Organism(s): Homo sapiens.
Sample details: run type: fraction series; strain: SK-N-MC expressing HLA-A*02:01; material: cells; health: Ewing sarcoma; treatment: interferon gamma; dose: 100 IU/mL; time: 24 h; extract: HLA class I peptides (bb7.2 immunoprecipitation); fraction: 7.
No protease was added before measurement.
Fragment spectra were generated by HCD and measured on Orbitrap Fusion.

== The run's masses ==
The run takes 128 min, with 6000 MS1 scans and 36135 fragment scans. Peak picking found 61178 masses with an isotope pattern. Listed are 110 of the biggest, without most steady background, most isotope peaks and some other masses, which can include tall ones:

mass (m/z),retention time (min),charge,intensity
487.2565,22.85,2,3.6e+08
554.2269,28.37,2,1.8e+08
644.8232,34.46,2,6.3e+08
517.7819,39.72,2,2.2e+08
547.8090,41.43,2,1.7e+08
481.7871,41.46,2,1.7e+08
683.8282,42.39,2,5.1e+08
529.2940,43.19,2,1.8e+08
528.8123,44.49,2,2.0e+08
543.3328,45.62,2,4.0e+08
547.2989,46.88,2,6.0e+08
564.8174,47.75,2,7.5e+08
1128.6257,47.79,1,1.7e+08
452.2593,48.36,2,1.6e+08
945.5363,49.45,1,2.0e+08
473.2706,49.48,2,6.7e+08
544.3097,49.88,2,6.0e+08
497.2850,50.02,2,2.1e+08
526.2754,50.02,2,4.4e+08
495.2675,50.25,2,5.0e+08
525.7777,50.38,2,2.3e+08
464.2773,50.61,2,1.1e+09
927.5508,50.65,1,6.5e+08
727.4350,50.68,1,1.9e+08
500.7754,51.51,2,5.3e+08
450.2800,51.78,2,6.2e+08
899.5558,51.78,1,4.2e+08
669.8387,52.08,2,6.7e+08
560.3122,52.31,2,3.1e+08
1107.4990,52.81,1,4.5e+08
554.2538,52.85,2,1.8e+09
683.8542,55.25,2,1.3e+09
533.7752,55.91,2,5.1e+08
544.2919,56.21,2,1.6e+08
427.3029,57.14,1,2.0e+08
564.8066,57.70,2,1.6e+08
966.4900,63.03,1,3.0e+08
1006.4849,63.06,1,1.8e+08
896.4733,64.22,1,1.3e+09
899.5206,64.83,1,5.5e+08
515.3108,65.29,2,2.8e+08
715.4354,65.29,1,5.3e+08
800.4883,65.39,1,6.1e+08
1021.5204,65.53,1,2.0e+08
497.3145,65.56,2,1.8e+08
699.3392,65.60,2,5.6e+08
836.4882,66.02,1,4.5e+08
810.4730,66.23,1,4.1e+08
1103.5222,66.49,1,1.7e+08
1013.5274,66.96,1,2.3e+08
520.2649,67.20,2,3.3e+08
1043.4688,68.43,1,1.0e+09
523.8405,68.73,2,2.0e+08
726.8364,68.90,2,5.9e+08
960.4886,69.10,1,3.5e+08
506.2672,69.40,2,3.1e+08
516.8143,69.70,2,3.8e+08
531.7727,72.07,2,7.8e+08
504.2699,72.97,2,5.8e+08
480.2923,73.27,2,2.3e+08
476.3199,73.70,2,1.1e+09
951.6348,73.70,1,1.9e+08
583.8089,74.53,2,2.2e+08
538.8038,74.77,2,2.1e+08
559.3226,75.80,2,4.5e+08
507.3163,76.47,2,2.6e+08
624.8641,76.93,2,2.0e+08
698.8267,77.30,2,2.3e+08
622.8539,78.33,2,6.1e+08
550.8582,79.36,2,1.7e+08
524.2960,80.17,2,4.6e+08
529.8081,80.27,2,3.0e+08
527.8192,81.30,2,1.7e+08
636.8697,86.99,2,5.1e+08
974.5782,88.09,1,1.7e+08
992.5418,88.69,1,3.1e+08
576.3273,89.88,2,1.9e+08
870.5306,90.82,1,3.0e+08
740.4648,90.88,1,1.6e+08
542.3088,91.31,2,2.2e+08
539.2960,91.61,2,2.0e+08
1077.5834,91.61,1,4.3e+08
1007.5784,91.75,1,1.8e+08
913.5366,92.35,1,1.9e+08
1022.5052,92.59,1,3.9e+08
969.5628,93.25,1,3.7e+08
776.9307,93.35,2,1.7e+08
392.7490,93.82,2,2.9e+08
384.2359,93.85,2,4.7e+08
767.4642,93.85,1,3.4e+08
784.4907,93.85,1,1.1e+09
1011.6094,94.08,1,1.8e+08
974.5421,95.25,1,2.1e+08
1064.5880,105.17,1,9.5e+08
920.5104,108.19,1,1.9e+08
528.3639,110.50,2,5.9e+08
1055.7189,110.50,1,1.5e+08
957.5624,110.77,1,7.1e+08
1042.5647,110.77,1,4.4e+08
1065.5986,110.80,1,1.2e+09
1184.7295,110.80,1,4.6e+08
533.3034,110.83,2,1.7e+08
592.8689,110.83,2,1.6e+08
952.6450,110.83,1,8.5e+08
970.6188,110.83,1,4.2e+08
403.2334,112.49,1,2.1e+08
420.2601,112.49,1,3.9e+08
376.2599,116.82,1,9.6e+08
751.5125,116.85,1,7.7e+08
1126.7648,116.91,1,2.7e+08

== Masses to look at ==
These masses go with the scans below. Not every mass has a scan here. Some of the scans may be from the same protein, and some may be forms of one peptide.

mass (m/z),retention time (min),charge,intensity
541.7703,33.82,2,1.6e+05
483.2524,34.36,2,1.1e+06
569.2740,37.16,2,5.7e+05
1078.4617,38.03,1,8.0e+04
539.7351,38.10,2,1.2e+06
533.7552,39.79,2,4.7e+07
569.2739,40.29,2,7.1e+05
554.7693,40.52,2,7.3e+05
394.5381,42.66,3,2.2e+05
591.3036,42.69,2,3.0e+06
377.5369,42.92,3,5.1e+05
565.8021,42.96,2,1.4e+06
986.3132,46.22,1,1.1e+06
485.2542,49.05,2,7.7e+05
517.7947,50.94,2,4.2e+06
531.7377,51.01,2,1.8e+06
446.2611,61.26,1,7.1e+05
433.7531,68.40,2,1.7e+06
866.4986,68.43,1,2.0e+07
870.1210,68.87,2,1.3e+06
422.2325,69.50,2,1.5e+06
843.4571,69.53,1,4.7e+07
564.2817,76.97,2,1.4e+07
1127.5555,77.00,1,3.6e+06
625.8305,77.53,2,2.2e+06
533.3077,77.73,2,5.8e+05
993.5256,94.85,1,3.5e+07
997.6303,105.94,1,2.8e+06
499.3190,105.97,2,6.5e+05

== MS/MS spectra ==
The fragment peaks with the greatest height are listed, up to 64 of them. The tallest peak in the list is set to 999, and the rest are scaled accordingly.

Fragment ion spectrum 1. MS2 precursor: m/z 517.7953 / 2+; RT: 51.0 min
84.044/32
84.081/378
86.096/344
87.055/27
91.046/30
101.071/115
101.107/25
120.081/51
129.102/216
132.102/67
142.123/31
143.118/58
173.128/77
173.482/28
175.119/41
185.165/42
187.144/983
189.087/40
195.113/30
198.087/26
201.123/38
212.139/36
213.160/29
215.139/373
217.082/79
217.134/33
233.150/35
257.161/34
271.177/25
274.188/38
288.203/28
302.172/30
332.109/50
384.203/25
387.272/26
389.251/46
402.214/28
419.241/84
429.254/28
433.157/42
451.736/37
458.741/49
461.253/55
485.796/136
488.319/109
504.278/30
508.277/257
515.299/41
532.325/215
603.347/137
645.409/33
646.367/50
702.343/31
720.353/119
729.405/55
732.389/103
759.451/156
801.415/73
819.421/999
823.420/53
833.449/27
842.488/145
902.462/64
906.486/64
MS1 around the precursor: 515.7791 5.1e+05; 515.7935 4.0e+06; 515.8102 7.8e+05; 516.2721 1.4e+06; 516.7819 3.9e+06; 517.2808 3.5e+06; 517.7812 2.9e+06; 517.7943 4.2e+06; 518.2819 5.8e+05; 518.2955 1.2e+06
Interpretation: KM[+15.9949]NIPFRI (very high, 99%)
Source protein: Phosphoserine aminotransferase (PSAT1, Q9Y617)
Fragment ions:
132.102,y1
288.203,y2
532.325,y4
645.409,y5
759.451,y6
906.486,y7
271.177,y2-NH3
515.299,y4-NH3
842.488,y7-CH4SO
212.139,b2-CH4SO
101.107,a1
485.796,precursor-CH4SO++
84.081,Imm-K-NH3
86.096,Imm-L/I
87.055,Imm-N
120.081,Imm-F
Likely also present: TLSEDTIRV, charge 2, m/z 517.28; its peaks: b2 215.139, y2 274.188, b3 302.172, y3 387.272, y4 488.319, y5 603.347, y6 732.389, y7 819.421

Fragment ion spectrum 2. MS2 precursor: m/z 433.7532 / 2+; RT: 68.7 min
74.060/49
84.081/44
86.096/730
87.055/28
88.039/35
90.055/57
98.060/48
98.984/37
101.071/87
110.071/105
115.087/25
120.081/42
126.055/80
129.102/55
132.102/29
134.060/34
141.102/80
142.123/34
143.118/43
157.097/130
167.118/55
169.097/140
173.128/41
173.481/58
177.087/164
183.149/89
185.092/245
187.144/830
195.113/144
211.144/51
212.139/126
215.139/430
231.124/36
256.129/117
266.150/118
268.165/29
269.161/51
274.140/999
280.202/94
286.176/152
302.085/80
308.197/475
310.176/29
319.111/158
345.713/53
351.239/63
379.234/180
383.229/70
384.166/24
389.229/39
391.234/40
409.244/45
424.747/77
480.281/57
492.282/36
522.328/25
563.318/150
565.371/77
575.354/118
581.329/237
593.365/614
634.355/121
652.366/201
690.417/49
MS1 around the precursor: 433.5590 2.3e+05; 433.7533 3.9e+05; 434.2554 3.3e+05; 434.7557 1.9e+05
Interpretation: TLAPPLPSA (very high, 99%)
Source protein: Lysine-specific demethylase 6A (KDM6A, O15550)
Fragment ions:
90.055,y1
177.087,y2
274.140,y3
581.329,y6
652.366,y7
215.139,b2
286.176,b3
383.229,b4
480.281,b5
593.365,b6
690.417,b7
256.129,y3-H2O
563.318,y6-H2O
634.355,y7-H2O
268.165,b3-H2O
575.354,b6-H2O
74.060,a1
187.144,a2
565.371,a6
424.747,precursor-H2O++
141.102,internal-AP-CO
157.097,internal-PS-CO
167.118,internal-PP-CO
169.097,internal-AP
183.149,internal-PL-CO
185.092,internal-PS
195.113,internal-PP
211.144,internal-PL
266.150,internal-APP
308.197,internal-PPL
379.234,internal-LAPP
492.282,internal-PPLPS
86.096,Imm-L/I

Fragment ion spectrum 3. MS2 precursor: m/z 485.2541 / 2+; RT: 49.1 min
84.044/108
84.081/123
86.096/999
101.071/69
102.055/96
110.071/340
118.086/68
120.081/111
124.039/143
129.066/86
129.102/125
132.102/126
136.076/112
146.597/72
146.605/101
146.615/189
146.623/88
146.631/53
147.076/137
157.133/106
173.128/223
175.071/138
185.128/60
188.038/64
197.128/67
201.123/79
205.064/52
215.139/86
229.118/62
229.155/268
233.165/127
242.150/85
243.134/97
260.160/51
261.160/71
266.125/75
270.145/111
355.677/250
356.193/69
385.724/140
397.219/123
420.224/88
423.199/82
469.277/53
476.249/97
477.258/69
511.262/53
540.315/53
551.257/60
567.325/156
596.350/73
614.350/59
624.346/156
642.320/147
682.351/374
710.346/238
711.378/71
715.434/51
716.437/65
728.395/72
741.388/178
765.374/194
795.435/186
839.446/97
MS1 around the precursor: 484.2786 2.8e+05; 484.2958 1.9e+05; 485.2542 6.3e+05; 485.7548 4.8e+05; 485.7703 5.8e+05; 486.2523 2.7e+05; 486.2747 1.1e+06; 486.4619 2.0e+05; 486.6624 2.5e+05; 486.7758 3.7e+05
Interpretation: SSIDGLHQI (very high, 99%)
Source protein: Protein sel-1 homolog 3 (SEL1L3, Q68CR1)
Fragment ions:
132.102,y1
260.160,y2
397.219,y3
567.325,y5
682.351,y6
795.435,y7
175.071,b2
710.346,b7
355.677,b7++
242.150,y2-H2O
243.134,y2-NH3
270.145,b3-H2O
147.076,a2
476.249,precursor-H2O++
173.128,internal-SI-CO
201.123,internal-SI
229.118,internal-ID
266.125,internal-HQ
423.199,internal-DGLH
84.044,Imm-Q-NH3
86.096,Imm-L/I
101.071,Imm-Q
110.071,Imm-H

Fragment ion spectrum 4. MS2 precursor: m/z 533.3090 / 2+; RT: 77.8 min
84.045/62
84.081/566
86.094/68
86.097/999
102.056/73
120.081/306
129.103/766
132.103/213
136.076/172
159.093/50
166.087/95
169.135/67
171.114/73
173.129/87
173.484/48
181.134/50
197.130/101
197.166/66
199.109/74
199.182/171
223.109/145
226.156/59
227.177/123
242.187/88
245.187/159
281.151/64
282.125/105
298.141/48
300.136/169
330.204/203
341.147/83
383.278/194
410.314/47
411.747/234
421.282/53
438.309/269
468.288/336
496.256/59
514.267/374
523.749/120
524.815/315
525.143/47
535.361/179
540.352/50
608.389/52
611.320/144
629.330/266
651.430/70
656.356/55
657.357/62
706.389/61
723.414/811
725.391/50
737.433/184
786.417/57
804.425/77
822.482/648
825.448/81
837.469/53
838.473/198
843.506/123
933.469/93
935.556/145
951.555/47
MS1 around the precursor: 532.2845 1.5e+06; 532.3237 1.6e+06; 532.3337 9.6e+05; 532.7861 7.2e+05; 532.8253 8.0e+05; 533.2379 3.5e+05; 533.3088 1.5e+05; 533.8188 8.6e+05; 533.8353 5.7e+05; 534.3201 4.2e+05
Interpretation: KIIGQFGVGF (high, 90%)
Source protein: Heat shock protein 75 kDa, mitochondrial (TRAP1, Q12931)
Fragment ions:
166.087,y1
223.109,y2
242.187,b2
540.352,b5
843.506,b8
84.045,Imm-Q-NH3
84.081,Imm-K-NH3
86.097,Imm-L/I
120.081,Imm-F
Likely also present: RILPQDVIL, charge 2, m/z 533.84; its peaks: y1 132.103, y2 245.187, b3 383.278, b5 608.389, b6 723.414, b7 822.482

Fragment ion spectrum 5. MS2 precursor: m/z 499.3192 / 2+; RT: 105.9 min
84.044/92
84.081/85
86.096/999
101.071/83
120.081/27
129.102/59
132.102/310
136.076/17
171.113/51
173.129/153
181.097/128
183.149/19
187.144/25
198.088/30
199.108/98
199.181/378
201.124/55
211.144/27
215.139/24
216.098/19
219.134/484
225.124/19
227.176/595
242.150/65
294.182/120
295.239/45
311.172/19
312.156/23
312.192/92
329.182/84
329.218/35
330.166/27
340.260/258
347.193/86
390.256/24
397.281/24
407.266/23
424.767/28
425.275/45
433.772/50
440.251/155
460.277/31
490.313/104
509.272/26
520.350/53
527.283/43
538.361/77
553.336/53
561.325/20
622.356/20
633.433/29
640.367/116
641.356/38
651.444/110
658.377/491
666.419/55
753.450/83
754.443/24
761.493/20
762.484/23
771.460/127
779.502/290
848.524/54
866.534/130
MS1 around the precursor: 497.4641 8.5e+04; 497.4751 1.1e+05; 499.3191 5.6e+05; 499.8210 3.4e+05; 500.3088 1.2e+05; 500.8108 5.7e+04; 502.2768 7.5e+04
Interpretation: LLLPTLQSI (very high, 99%)
Source protein: Hepatocyte nuclear factor 4-alpha (HNF4A, P41235) (or a close relative)
Fragment ions:
132.102,y1
219.134,y2
347.193,y3
460.277,y4
561.325,y5
658.377,y6
771.460,y7
227.176,b2
340.260,b3
538.361,b5
651.444,b6
779.502,b7
866.534,b8
201.124,y2-H2O
329.182,y3-H2O
330.166,y3-NH3
640.367,y6-H2O
641.356,y6-NH3
753.450,y7-H2O
520.350,b5-H2O
633.433,b6-H2O
761.493,b7-H2O
762.484,b7-NH3
848.524,b8-H2O
199.181,a2
490.313,precursor-H2O++
171.113,internal-PT-CO
181.097,internal-PT-H2O
183.149,internal-LP-CO
187.144,internal-TL-CO
198.088,internal-QS-H2O
199.108,internal-PT
211.144,internal-LP
215.139,internal-TL
216.098,internal-QS
242.150,internal-LQ
294.182,internal-LPT-H2O
312.192,internal-LPT
425.275,internal-LLPT
440.251,internal-PTLQ
527.283,internal-PTLQS
84.044,Imm-Q-NH3
86.096,Imm-L/I
101.071,Imm-Q

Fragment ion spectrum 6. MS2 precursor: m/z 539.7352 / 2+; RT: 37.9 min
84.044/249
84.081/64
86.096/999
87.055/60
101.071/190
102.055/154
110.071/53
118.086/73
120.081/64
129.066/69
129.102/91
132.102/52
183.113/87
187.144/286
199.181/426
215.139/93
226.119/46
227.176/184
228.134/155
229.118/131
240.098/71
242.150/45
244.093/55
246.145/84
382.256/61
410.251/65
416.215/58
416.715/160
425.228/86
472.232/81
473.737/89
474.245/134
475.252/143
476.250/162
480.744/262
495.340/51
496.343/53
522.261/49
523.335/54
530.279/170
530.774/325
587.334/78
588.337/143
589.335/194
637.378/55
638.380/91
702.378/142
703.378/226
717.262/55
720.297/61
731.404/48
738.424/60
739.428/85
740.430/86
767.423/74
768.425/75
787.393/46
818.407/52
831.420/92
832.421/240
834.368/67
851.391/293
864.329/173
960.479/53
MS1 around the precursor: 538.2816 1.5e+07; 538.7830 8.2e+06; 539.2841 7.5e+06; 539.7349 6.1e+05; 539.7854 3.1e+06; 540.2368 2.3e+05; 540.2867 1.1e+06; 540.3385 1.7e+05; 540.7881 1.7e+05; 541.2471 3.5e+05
Interpretation: TLFDGNHQM[+15.9949] (high, 85%)
Source protein: Rhotekin-2 (RTKN2, Q8IZC4)
Fragment ions:
717.262,y6
864.329,y7
215.139,b2
102.055,y1-CH4SO
187.144,a2
84.044,Imm-Q-NH3
86.096,Imm-L/I
87.055,Imm-N
101.071,Imm-Q
110.071,Imm-H
120.081,Imm-F

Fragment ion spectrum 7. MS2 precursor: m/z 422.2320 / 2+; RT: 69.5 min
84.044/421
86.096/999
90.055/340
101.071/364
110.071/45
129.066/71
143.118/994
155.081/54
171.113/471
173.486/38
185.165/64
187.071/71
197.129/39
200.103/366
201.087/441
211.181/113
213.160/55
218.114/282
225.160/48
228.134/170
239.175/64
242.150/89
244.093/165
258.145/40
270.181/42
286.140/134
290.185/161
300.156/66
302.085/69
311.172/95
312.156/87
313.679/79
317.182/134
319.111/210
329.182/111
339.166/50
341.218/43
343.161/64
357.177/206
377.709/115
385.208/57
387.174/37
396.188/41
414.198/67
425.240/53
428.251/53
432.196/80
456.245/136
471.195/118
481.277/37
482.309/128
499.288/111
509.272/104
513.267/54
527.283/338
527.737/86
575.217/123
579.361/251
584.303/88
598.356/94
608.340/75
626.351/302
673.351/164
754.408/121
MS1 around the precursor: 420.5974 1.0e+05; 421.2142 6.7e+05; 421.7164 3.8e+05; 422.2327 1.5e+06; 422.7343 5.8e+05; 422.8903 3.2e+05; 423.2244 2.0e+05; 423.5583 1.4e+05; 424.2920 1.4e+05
Interpretation: GLADGLVQA (very high, 98%)
Source protein: Mitogen-activated protein kinase kinase kinase 6 (MAP3K6, O95382)
Fragment ions:
90.055,y1
218.114,y2
317.182,y3
673.351,y7
171.113,b2
242.150,b3
357.177,b4
414.198,b5
527.283,b6
626.351,b7
754.408,b8
200.103,y2-H2O
201.087,y2-NH3
300.156,y3-NH3
584.303,y6-H2O
339.166,b4-H2O
396.188,b5-H2O
509.272,b6-H2O
608.340,b7-H2O
143.118,a2
329.182,a4
499.288,a6
598.356,a7
185.165,internal-LV-CO
187.071,internal-AD
213.160,internal-LV
228.134,internal-VQ
244.093,internal-ADG
270.181,internal-GLV
286.140,internal-DGL
341.218,internal-LVQ
385.208,internal-DGLV
84.044,Imm-Q-NH3
86.096,Imm-L/I
101.071,Imm-Q

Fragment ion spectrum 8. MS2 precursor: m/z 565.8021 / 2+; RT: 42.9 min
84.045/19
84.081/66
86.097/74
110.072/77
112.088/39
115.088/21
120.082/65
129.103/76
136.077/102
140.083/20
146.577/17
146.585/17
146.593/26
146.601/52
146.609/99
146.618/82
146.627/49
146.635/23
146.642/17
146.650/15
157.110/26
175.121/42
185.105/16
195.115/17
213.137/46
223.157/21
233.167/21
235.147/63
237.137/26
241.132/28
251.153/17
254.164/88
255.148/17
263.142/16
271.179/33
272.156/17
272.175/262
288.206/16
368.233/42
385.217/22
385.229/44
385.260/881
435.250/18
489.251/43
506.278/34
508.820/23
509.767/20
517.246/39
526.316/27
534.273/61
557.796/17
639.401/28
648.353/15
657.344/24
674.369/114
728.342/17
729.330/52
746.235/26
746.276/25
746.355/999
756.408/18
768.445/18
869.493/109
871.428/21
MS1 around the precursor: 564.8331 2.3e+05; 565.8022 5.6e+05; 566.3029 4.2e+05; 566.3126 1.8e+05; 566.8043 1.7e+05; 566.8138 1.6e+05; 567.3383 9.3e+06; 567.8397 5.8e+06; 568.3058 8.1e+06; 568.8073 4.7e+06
Interpretation: RTFEPDPRL (high, 90%)
Source protein: Mitogen-activated protein kinase kinase kinase 6 (MAP3K6, O95382)
Fragment ions:
288.206,y2
385.260,y3
534.273,b4
746.355,b6
271.179,y2-NH3
368.233,y3-NH3
241.132,b2-NH3
517.246,b4-NH3
728.342,b6-H2O
729.330,b6-NH3
84.045,Imm-E-H2O
86.097,Imm-L/I
112.088,Imm-R-NH3
120.082,Imm-F

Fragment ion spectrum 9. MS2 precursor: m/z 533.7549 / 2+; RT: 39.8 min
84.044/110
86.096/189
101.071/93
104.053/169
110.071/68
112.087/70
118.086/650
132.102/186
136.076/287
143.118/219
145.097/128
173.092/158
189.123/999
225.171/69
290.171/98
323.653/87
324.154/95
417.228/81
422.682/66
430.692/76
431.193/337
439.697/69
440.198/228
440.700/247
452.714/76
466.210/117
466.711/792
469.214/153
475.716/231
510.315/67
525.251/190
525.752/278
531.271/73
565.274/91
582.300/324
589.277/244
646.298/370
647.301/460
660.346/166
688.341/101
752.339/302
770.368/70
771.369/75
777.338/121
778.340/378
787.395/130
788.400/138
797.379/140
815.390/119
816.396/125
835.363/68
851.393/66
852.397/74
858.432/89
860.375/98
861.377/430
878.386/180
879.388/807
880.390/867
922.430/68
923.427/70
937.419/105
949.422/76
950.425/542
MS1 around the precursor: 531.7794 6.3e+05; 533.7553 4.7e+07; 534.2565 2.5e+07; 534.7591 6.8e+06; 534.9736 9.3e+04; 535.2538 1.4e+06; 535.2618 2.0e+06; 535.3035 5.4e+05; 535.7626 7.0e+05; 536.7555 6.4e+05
Interpretation: RLM[+15.9949]NDMTAV (very high, 99%)
Source protein: Heat shock protein 105 kDa (HSPH1, Q92598)
Fragment ions:
118.086,y1
189.123,y2
290.171,y3
417.228,b3
531.271,b4
646.298,b5
323.653,b5++
777.338,b6
878.386,b7
439.697,b7++
949.422,b8
582.300,b5-CH4SO
860.375,b7-H2O
430.692,b7-H2O++
466.210,b8-H2O++
86.096,Imm-L/I
104.053,Imm-M
112.087,Imm-R-NH3

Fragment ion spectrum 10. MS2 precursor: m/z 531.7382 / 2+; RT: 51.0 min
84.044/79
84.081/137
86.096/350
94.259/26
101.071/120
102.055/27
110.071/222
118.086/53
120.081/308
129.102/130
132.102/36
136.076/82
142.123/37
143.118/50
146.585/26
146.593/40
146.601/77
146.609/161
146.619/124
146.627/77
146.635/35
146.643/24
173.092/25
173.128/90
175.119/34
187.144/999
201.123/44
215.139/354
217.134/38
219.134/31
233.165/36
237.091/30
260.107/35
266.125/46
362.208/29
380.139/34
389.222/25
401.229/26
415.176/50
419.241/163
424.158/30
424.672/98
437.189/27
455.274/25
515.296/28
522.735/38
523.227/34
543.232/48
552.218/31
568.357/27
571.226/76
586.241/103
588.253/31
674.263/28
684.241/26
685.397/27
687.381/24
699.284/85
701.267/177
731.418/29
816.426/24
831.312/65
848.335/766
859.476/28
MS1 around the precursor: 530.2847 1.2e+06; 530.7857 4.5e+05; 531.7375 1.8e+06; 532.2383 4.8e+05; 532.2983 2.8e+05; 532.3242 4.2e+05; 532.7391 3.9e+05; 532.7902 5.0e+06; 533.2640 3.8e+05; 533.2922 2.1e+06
Compared with scan 6, this peptide measures about 15.99 Da lighter. Shared peaks include scan 6's b2. Moved by the same mass: that scan's y6 to 701.267, y7 to 848.335.
Interpretation: TLFDGNHQM (very high, 99%)
Source protein: Rhotekin-2 (RTKN2, Q8IZC4)
Fragment ions:
415.176,y3
586.241,y5
701.267,y6
848.335,y7
424.672,y7++
215.139,b2
362.208,b3
260.107,y2-H2O
684.241,y6-NH3
831.312,y7-NH3
187.144,a2
522.735,precursor-H2O++
523.227,precursor-NH3++
266.125,internal-HQ
424.158,internal-DGNH
437.189,internal-GNHQ
84.044,Imm-Q-NH3
86.096,Imm-L/I
101.071,Imm-Q
110.071,Imm-H
120.081,Imm-F

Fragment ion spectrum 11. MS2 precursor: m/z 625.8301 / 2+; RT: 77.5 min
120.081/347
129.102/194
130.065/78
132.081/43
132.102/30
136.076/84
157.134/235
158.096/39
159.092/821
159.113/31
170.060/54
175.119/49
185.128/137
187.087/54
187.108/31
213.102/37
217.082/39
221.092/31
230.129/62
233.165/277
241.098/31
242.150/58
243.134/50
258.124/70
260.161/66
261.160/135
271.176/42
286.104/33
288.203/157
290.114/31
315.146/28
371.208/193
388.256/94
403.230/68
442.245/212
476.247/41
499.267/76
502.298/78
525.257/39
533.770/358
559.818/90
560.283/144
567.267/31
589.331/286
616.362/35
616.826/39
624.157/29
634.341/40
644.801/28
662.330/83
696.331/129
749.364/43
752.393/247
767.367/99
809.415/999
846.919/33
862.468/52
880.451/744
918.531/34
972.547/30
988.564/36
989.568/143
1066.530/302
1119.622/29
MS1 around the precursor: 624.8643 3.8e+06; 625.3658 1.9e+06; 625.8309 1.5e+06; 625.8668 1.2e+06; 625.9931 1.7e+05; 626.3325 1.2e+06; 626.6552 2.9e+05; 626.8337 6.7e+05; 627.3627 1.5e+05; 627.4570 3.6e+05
Interpretation: ALWAGYSVDRL (very high, 99%)
Source protein: Multifunctional protein CAD (CAD, P27708)
Fragment ions:
132.102,y1
288.203,y2
403.230,y3
502.298,y4
589.331,y5
752.393,y6
809.415,y7
880.451,y8
1066.530,y9
533.770,y9++
185.128,b2
371.208,b3
442.245,b4
499.267,b5
662.330,b6
749.364,b7
560.283,b10++
271.176,y2-NH3
525.257,y9-NH3++
157.134,a2
616.826,precursor-H2O++
159.113,internal-SV-CO
187.108,internal-SV
221.092,internal-GY
230.129,internal-WA-CO
258.124,internal-WA
315.146,internal-WAG
136.076,Imm-Y
159.092,Imm-W

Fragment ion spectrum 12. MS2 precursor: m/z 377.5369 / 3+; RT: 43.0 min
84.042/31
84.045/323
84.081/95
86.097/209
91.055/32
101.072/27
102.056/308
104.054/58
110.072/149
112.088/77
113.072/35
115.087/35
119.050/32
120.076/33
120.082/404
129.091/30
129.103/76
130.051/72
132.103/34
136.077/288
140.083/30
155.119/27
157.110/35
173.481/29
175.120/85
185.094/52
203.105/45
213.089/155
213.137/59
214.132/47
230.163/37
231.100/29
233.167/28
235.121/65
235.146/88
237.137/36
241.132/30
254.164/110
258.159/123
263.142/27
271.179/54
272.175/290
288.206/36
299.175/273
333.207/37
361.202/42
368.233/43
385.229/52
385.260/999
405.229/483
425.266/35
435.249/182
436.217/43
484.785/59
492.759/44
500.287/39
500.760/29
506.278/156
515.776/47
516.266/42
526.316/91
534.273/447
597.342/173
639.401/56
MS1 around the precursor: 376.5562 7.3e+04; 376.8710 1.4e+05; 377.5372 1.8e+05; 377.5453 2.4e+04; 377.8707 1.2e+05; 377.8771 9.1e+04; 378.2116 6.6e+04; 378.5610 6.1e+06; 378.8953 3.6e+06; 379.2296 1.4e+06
The same neutral mass as scan 8, in a different charge state and at about the same time. The peaks in common include that scan's b4, y2 and y3.
Interpretation: RTFEPDPRL (very high, 99%)
Source protein: Mitogen-activated protein kinase kinase kinase 6 (MAP3K6, O95382)
Fragment ions:
132.103,y1
288.206,y2
385.260,y3
500.287,y4
597.342,y5
299.175,y5++
258.159,b2
405.229,b3
534.273,b4
271.179,y2-NH3
368.233,y3-NH3
241.132,b2-NH3
516.266,b4-H2O
230.163,a2
506.278,a4
185.094,internal-PD-CO
213.089,internal-PD
254.164,internal-PR
84.045,Imm-E-H2O
86.097,Imm-L/I
102.056,Imm-E
112.088,Imm-R-NH3
120.082,Imm-F

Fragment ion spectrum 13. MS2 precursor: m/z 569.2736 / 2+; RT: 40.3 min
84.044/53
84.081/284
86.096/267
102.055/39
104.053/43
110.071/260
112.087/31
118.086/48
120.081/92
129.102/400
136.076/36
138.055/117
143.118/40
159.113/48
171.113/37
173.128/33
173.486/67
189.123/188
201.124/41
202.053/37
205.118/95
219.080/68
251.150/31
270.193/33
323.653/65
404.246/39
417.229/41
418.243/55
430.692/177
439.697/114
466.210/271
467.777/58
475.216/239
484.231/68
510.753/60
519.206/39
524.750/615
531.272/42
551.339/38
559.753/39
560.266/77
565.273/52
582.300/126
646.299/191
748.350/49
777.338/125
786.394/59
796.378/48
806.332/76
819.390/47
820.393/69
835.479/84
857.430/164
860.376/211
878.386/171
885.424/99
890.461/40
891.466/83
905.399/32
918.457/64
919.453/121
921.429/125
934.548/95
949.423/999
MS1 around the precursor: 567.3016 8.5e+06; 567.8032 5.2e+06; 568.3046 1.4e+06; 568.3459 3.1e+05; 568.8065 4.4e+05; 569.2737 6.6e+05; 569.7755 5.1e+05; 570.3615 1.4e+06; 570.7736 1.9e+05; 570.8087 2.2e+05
Relative to scan 9, the neutral mass is about 71.04 Da heavier. The peaks in common include that scan's b3, b4, b5, b5++, b6, b7, b7++ and b8. Moved by the same mass: that scan's y1 to 189.123 (y2 here).
Interpretation: RLM[+15.9949]NDMTAVA (very high, 99%)
Source protein: Heat shock protein 105 kDa (HSPH1, Q92598)
Fragment ions:
189.123,y2
270.193,b2
417.229,b3
531.272,b4
646.299,b5
323.653,b5++
777.338,b6
878.386,b7
439.697,b7++
949.423,b8
475.216,b8++
524.750,b9++
171.113,y2-H2O
582.300,b5-CH4SO
860.376,b7-H2O
430.692,b7-H2O++
885.424,b8-CH4SO
466.210,b8-H2O++
921.429,a8
560.266,precursor-H2O++
86.096,Imm-L/I
104.053,Imm-M
112.087,Imm-R-NH3

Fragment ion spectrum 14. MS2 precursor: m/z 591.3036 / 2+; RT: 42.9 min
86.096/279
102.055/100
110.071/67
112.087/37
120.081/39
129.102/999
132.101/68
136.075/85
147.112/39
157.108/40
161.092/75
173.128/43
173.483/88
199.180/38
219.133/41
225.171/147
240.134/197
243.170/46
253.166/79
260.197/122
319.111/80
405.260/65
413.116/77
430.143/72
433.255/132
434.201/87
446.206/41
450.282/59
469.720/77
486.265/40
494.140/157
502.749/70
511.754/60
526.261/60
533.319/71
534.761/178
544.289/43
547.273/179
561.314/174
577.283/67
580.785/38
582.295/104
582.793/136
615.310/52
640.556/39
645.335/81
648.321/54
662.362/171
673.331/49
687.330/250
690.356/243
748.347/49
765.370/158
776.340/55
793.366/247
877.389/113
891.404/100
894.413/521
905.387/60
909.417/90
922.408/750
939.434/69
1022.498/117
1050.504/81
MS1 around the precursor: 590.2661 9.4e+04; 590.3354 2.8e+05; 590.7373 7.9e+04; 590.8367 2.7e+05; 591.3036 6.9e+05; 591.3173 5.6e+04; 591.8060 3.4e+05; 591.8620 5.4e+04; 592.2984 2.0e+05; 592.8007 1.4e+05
Interpretation: RLYQECEKL (very high, 99%)
Source protein: Heat shock protein 105 kDa (HSPH1, Q92598) (or a close relative)
Fragment ions:
132.101,y1
260.197,y2
433.255,b3
561.314,b4
690.356,b5
793.366,b6
922.408,b7
1050.504,b8
243.170,y2-NH3
253.166,b2-NH3
544.289,b4-NH3
673.331,b5-NH3
776.340,b6-NH3
905.387,b7-NH3
405.260,a3
533.319,a4
662.362,a5
765.370,a6
894.413,a7
582.295,precursor-H2O++
582.793,precursor-NH3++
86.096,Imm-L/I
102.055,Imm-E
112.087,Imm-R-NH3
136.075,Imm-Y

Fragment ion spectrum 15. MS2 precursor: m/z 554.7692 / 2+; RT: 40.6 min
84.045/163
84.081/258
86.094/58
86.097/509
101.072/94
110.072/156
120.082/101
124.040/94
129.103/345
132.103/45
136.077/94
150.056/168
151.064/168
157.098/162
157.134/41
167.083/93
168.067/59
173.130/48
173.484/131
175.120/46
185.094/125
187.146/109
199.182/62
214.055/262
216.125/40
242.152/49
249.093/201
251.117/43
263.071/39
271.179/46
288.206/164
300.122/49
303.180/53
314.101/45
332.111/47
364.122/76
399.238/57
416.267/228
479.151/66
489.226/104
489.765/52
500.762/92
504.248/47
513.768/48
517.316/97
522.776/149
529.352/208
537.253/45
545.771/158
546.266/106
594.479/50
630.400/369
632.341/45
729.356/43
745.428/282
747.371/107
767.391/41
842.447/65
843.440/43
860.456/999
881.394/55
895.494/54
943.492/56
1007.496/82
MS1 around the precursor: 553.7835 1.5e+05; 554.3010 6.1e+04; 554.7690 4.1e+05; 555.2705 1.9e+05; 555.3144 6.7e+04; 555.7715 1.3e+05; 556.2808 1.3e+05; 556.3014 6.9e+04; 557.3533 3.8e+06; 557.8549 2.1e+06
Interpretation: TM[+15.9949]DDTIQRL (very high, 99%)
Source protein: Protein fantom (RPGRIP1L, Q68CZ1)
Fragment ions:
132.103,y1
288.206,y2
416.267,y3
529.352,y4
630.400,y5
745.428,y6
860.456,y7
1007.496,y8
504.248,y8++
249.093,b2
364.122,b3
479.151,b4
489.226,b8++
271.179,y2-NH3
399.238,y3-NH3
842.447,y7-H2O
943.492,y8-CH4SO
185.094,b2-CH4SO
300.122,b3-CH4SO
522.776,precursor-CH4SO++
545.771,precursor-H2O++
546.266,precursor-NH3++
242.152,internal-IQ
263.071,internal-M[+15.9949]D
314.101,internal-DDT-H2O
332.111,internal-DDT
84.045,Imm-Q-NH3
86.097,Imm-L/I
101.072,Imm-Q

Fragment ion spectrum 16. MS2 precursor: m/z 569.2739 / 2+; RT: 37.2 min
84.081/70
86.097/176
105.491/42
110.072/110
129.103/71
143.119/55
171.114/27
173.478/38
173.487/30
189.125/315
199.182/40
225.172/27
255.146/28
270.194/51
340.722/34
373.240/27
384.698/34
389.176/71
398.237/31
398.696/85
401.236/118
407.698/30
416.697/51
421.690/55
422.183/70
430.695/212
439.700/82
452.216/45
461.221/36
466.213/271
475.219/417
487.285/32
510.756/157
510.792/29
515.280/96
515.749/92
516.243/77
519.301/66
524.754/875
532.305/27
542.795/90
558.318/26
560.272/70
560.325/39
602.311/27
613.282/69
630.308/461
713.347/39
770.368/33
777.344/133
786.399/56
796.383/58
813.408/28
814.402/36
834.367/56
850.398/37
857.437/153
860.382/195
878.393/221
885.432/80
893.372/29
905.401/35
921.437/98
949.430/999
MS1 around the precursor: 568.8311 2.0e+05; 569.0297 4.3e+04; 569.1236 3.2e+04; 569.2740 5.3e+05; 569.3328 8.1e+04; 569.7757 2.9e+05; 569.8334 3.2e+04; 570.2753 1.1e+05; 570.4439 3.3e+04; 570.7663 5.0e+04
The same precursor as scan 13, but 3 min earlier. A modification may sit on another residue here, which would move the fragments between the two sites. The peaks in common include scan 13's b2, b6, b7, b7++, b8, b8++, b9++ and y2.
Interpretation: RLMNDM[+15.9949]TAVA (very high, 99%)
Source protein: Heat shock protein 105 kDa (HSPH1, Q92598)
Fragment ions:
189.125,y2
270.194,b2
401.236,b3
515.280,b4
630.308,b5
777.344,b6
389.176,b6++
878.393,b7
439.700,b7++
949.430,b8
475.219,b8++
524.754,b9++
171.114,y2-H2O
613.282,b5-NH3
713.347,b6-CH4SO
860.382,b7-H2O
430.695,b7-H2O++
885.432,b8-CH4SO
466.213,b8-H2O++
515.749,b9-H2O++
516.243,b9-NH3++
373.240,a3
487.285,a4
602.311,a5
850.398,a7
921.437,a8
560.272,precursor-H2O++
86.097,Imm-L/I

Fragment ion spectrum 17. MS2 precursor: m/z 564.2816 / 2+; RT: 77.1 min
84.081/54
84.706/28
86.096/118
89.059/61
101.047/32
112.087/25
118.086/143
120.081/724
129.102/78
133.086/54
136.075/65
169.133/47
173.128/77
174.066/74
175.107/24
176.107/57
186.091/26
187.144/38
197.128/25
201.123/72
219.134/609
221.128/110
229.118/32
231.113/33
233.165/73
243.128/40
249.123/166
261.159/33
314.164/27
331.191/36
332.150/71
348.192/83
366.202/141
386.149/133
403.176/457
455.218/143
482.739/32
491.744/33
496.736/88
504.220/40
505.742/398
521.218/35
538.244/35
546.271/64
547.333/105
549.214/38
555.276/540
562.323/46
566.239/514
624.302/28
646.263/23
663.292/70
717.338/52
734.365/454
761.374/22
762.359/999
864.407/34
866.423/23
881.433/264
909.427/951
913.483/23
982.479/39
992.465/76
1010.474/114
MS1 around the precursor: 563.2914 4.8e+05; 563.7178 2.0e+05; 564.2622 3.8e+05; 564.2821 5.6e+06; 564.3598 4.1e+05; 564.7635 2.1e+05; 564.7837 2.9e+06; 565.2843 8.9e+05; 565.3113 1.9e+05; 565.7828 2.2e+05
Interpretation: RMDYPVFTV (very high, 99%)
Source protein: Protein sel-1 homolog 3 (SEL1L3, Q68CR1)
Fragment ions:
118.086,y1
219.134,y2
366.202,y3
562.323,y5
403.176,b3
566.239,b4
663.292,b5
332.150,b5++
762.359,b6
909.427,b7
455.218,b7++
1010.474,b8
505.742,b8++
201.123,y2-H2O
348.192,y3-H2O
386.149,b3-NH3
549.214,b4-NH3
646.263,b5-NH3
992.465,b8-H2O
496.736,b8-H2O++
538.244,a4
734.365,a6
881.433,a7
982.479,a8
555.276,precursor-H2O++
169.133,internal-PV-CO
197.128,internal-PV
221.128,internal-FT-CO
231.113,internal-FT-H2O
249.123,internal-FT
112.087,Imm-R-NH3
120.081,Imm-F
136.075,Imm-Y

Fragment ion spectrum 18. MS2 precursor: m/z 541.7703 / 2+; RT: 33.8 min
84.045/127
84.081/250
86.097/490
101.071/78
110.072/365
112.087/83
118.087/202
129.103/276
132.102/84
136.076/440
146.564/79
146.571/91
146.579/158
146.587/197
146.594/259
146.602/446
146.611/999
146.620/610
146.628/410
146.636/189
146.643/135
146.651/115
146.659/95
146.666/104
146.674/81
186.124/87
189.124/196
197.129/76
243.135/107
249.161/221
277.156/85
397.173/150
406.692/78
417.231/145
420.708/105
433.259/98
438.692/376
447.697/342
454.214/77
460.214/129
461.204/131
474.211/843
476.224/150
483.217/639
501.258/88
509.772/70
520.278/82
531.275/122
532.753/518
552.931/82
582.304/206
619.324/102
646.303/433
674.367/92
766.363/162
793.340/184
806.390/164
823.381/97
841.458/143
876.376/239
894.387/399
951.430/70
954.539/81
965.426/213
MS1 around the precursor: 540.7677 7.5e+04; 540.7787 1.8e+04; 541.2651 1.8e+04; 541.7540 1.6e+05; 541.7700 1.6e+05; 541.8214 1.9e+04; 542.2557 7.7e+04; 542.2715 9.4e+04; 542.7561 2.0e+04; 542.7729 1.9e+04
Interpretation: YIREGM[+15.9949]GQL (very high, 99%)
Source protein: Pygopus homolog 2 (PYGO2, Q9BRQ0)
Fragment ions:
132.102,y1
806.390,y7
277.156,b2
433.259,b3
619.324,b5
766.363,b6
823.381,b7
476.224,b8++
243.135,y2-NH3
249.161,a2
509.772,precursor-CH4SO++
84.045,Imm-E-H2O
86.097,Imm-L/I
101.071,Imm-Q
112.087,Imm-R-NH3
136.076,Imm-Y

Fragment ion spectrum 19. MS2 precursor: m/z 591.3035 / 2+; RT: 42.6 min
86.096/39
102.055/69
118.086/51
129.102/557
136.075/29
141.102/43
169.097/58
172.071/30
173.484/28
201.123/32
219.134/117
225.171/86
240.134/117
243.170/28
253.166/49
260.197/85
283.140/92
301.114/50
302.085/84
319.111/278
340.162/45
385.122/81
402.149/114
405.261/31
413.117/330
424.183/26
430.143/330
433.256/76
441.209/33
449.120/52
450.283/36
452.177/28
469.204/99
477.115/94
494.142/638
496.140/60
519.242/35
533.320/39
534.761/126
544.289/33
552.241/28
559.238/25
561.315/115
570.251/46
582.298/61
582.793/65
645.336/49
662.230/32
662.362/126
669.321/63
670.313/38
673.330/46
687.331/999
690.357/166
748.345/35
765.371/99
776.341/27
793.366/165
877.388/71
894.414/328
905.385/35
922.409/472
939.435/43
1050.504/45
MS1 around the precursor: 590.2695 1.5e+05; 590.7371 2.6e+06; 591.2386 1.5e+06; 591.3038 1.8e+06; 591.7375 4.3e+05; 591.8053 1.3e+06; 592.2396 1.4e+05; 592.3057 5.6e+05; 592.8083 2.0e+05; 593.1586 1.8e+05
The same precursor as scan 14 and at about the same time. Shared peaks include that scan's b3, b4, b5, b6, b7, b8 and y2.
Interpretation: RLYQECEKL (very high, 99%)
Source protein: Heat shock protein 105 kDa (HSPH1, Q92598) (or a close relative)
Fragment ions:
260.197,y2
433.256,b3
561.315,b4
690.357,b5
793.366,b6
922.409,b7
1050.504,b8
243.170,y2-NH3
253.166,b2-NH3
544.289,b4-NH3
673.330,b5-NH3
776.341,b6-NH3
905.385,b7-NH3
405.261,a3
533.320,a4
662.362,a5
765.371,a6
894.414,a7
582.298,precursor-H2O++
582.793,precursor-NH3++
86.096,Imm-L/I
102.055,Imm-E
136.075,Imm-Y

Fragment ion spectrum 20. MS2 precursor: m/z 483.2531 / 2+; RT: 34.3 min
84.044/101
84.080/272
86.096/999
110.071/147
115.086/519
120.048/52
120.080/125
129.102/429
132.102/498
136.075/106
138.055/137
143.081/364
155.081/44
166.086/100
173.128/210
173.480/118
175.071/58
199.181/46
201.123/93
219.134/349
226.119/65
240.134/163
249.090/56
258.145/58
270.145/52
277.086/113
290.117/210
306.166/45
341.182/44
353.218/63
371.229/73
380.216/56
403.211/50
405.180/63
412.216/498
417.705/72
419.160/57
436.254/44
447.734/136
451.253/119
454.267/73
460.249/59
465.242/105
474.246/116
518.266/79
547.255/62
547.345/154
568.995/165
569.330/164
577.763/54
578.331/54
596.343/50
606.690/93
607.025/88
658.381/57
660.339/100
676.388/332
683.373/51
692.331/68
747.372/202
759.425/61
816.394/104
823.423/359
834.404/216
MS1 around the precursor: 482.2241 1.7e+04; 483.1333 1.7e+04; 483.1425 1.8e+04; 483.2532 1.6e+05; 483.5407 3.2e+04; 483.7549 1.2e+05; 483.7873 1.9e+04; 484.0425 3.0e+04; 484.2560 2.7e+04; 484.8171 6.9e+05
Interpretation: AAM[+15.9949]EKLSSI (very high, 99%)
Source protein: Phosphoserine aminotransferase (PSAT1, Q9Y617)
Fragment ions:
132.102,y1
219.134,y2
306.166,y3
547.345,y5
676.388,y6
823.423,y7
412.216,y7++
447.734,y8++
143.081,b2
290.117,b3
419.160,b4
547.255,b5
660.339,b6
747.372,b7
834.404,b8
417.705,b8++
201.123,y2-H2O
658.381,y6-H2O
759.425,y7-CH4SO
380.216,y7-CH4SO++
403.211,y7-H2O++
226.119,b3-CH4SO
596.343,b6-CH4SO
683.373,b7-CH4SO
816.394,b8-H2O
115.086,a2
451.253,precursor-CH4SO++
474.246,precursor-H2O++
175.071,internal-SS
240.134,internal-EK-H2O
249.090,internal-M[+15.9949]E-CO
258.145,internal-EK
277.086,internal-M[+15.9949]E
353.218,internal-EKL-H2O
371.229,internal-EKL
405.180,internal-M[+15.9949]EK
518.266,internal-M[+15.9949]EKL
84.044,Imm-E-H2O
84.080,Imm-K-NH3
86.096,Imm-L/I

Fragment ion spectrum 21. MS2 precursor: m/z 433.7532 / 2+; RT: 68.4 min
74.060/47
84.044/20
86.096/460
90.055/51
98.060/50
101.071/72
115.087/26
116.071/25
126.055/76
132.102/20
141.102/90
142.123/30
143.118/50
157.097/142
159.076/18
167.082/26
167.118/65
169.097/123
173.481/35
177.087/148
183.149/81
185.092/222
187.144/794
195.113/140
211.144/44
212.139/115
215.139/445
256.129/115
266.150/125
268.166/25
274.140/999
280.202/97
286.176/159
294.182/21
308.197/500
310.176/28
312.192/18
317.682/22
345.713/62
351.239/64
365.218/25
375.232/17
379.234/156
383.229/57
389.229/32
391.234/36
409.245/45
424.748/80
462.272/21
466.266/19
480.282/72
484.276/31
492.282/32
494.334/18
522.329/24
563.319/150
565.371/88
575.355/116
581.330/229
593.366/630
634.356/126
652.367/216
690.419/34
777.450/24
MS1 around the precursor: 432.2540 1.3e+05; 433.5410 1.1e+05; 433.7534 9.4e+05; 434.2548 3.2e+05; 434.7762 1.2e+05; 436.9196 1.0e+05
The same precursor as scan 2 and at about the same time. The peaks in common include that scan's b5, b6, b7, y1, y2, y3, y6 and y7.
Interpretation: TLAPPLPSA (very high, 99%)
Source protein: Lysine-specific demethylase 6A (KDM6A, O15550)
Fragment ions:
90.055,y1
177.087,y2
274.140,y3
484.276,y5
581.330,y6
652.367,y7
215.139,b2
286.176,b3
383.229,b4
480.282,b5
593.366,b6
690.419,b7
777.450,b8
159.076,y2-H2O
256.129,y3-H2O
466.266,y5-H2O
563.319,y6-H2O
634.356,y7-H2O
268.166,b3-H2O
365.218,b4-H2O
462.272,b5-H2O
575.355,b6-H2O
74.060,a1
187.144,a2
565.371,a6
424.748,precursor-H2O++
141.102,internal-AP-CO
157.097,internal-PS-CO
167.082,internal-PS-H2O
167.118,internal-PP-CO
169.097,internal-AP
183.149,internal-PL-CO
185.092,internal-PS
195.113,internal-PP
211.144,internal-PL
266.150,internal-APP
308.197,internal-PPL
379.234,internal-LAPP
492.282,internal-PPLPS
86.096,Imm-L/I

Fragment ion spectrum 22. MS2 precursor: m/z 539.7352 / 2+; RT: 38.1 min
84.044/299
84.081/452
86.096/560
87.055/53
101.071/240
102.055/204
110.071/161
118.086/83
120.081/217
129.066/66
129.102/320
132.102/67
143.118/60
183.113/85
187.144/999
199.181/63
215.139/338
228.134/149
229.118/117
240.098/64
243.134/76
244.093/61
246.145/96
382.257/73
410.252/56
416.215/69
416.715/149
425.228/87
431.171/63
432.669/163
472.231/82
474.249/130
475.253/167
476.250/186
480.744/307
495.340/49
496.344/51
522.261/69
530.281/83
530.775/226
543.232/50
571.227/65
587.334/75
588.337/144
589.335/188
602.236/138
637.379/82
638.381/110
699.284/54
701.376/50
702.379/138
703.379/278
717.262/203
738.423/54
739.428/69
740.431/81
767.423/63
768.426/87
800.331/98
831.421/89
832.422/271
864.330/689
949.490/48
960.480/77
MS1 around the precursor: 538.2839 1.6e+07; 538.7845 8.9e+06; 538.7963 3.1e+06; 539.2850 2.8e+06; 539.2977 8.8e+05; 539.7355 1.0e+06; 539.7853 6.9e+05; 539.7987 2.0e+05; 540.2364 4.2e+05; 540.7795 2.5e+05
Same precursor as scan 6 and at about the same time. Recurring here: that scan's b2, y6 and y7.
Interpretation: TLFDGNHQM[+15.9949] (very high, 98%)
Source protein: Rhotekin-2 (RTKN2, Q8IZC4)
Fragment ions:
431.171,y3
602.236,y5
717.262,y6
864.330,y7
432.669,y7++
215.139,b2
102.055,y1-CH4SO
800.331,y7-CH4SO
187.144,a2
84.044,Imm-Q-NH3
86.096,Imm-L/I
87.055,Imm-N
101.071,Imm-Q
110.071,Imm-H
120.081,Imm-F

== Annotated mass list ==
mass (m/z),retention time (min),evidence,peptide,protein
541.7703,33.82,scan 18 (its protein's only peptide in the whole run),YIREGM[+15.9949]GQL,PYGO2 (rests on one peptide)
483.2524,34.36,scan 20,AAM[+15.9949]EKLSSI,PSAT1
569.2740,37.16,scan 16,RLMNDM[+15.9949]TAVA,HSPH1
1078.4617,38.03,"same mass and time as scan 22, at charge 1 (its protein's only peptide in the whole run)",TLFDGNHQM[+15.9949],RTKN2 (rests on one peptide)
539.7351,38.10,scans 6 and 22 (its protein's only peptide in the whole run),TLFDGNHQM[+15.9949],RTKN2 (rests on one peptide)
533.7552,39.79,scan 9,RLM[+15.9949]NDMTAV,HSPH1
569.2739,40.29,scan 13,RLM[+15.9949]NDMTAVA,HSPH1
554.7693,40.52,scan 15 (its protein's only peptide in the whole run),TM[+15.9949]DDTIQRL,RPGRIP1L (rests on one peptide)
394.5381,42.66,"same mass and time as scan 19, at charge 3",RLYQECEKL,HSPH1 (or a close relative)
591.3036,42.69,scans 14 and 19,RLYQECEKL,HSPH1 (or a close relative)
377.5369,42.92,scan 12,RTFEPDPRL,MAP3K6
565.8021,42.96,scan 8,RTFEPDPRL,MAP3K6
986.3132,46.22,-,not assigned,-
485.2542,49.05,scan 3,SSIDGLHQI,SEL1L3
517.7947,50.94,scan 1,KM[+15.9949]NIPFRI,PSAT1
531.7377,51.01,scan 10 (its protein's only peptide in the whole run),TLFDGNHQM,RTKN2 (rests on one peptide)
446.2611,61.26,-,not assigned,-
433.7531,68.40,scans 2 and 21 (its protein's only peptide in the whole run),TLAPPLPSA,KDM6A (rests on one peptide)
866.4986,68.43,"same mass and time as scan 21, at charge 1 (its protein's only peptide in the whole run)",TLAPPLPSA,KDM6A (rests on one peptide)
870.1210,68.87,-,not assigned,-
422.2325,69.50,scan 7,GLADGLVQA,MAP3K6
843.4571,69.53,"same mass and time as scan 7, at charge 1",GLADGLVQA,MAP3K6
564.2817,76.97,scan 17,RMDYPVFTV,SEL1L3
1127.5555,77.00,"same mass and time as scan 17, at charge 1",RMDYPVFTV,SEL1L3
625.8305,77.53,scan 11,ALWAGYSVDRL,CAD
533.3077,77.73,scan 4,KIIGQFGVGF,TRAP1
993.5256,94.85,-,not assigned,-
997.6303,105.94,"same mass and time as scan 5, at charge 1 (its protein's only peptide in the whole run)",LLLPTLQSI,HNF4A (or a close relative) (rests on one peptide)
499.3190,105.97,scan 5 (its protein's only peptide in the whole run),LLLPTLQSI,HNF4A (or a close relative) (rests on one peptide)

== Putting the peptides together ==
- Scans 1 and 20: 2 peptides of Phosphoserine aminotransferase (PSAT1, Q9Y617). These scans cover residues 265-273 and 300-307 of its 370 residues.
- Scans 3 and 17: 2 peptides of Protein sel-1 homolog 3 (SEL1L3, Q68CR1). These scans cover residues 282-290 and 546-554 of its 1132 residues.
- Scans 7, 8 and 12: 2 peptides of Mitogen-activated protein kinase kinase kinase 6 (MAP3K6, O95382). These scans cover residues 197-205 and 885-893 of its 1288 residues.
- Scans 9, 13, 14, 16 and 19: 3 peptides of Heat shock protein 105 kDa (HSPH1, Q92598). These scans cover residues 169-178 and 265-273 of its 858 residues. 1 of the peptides could also come from a close relative.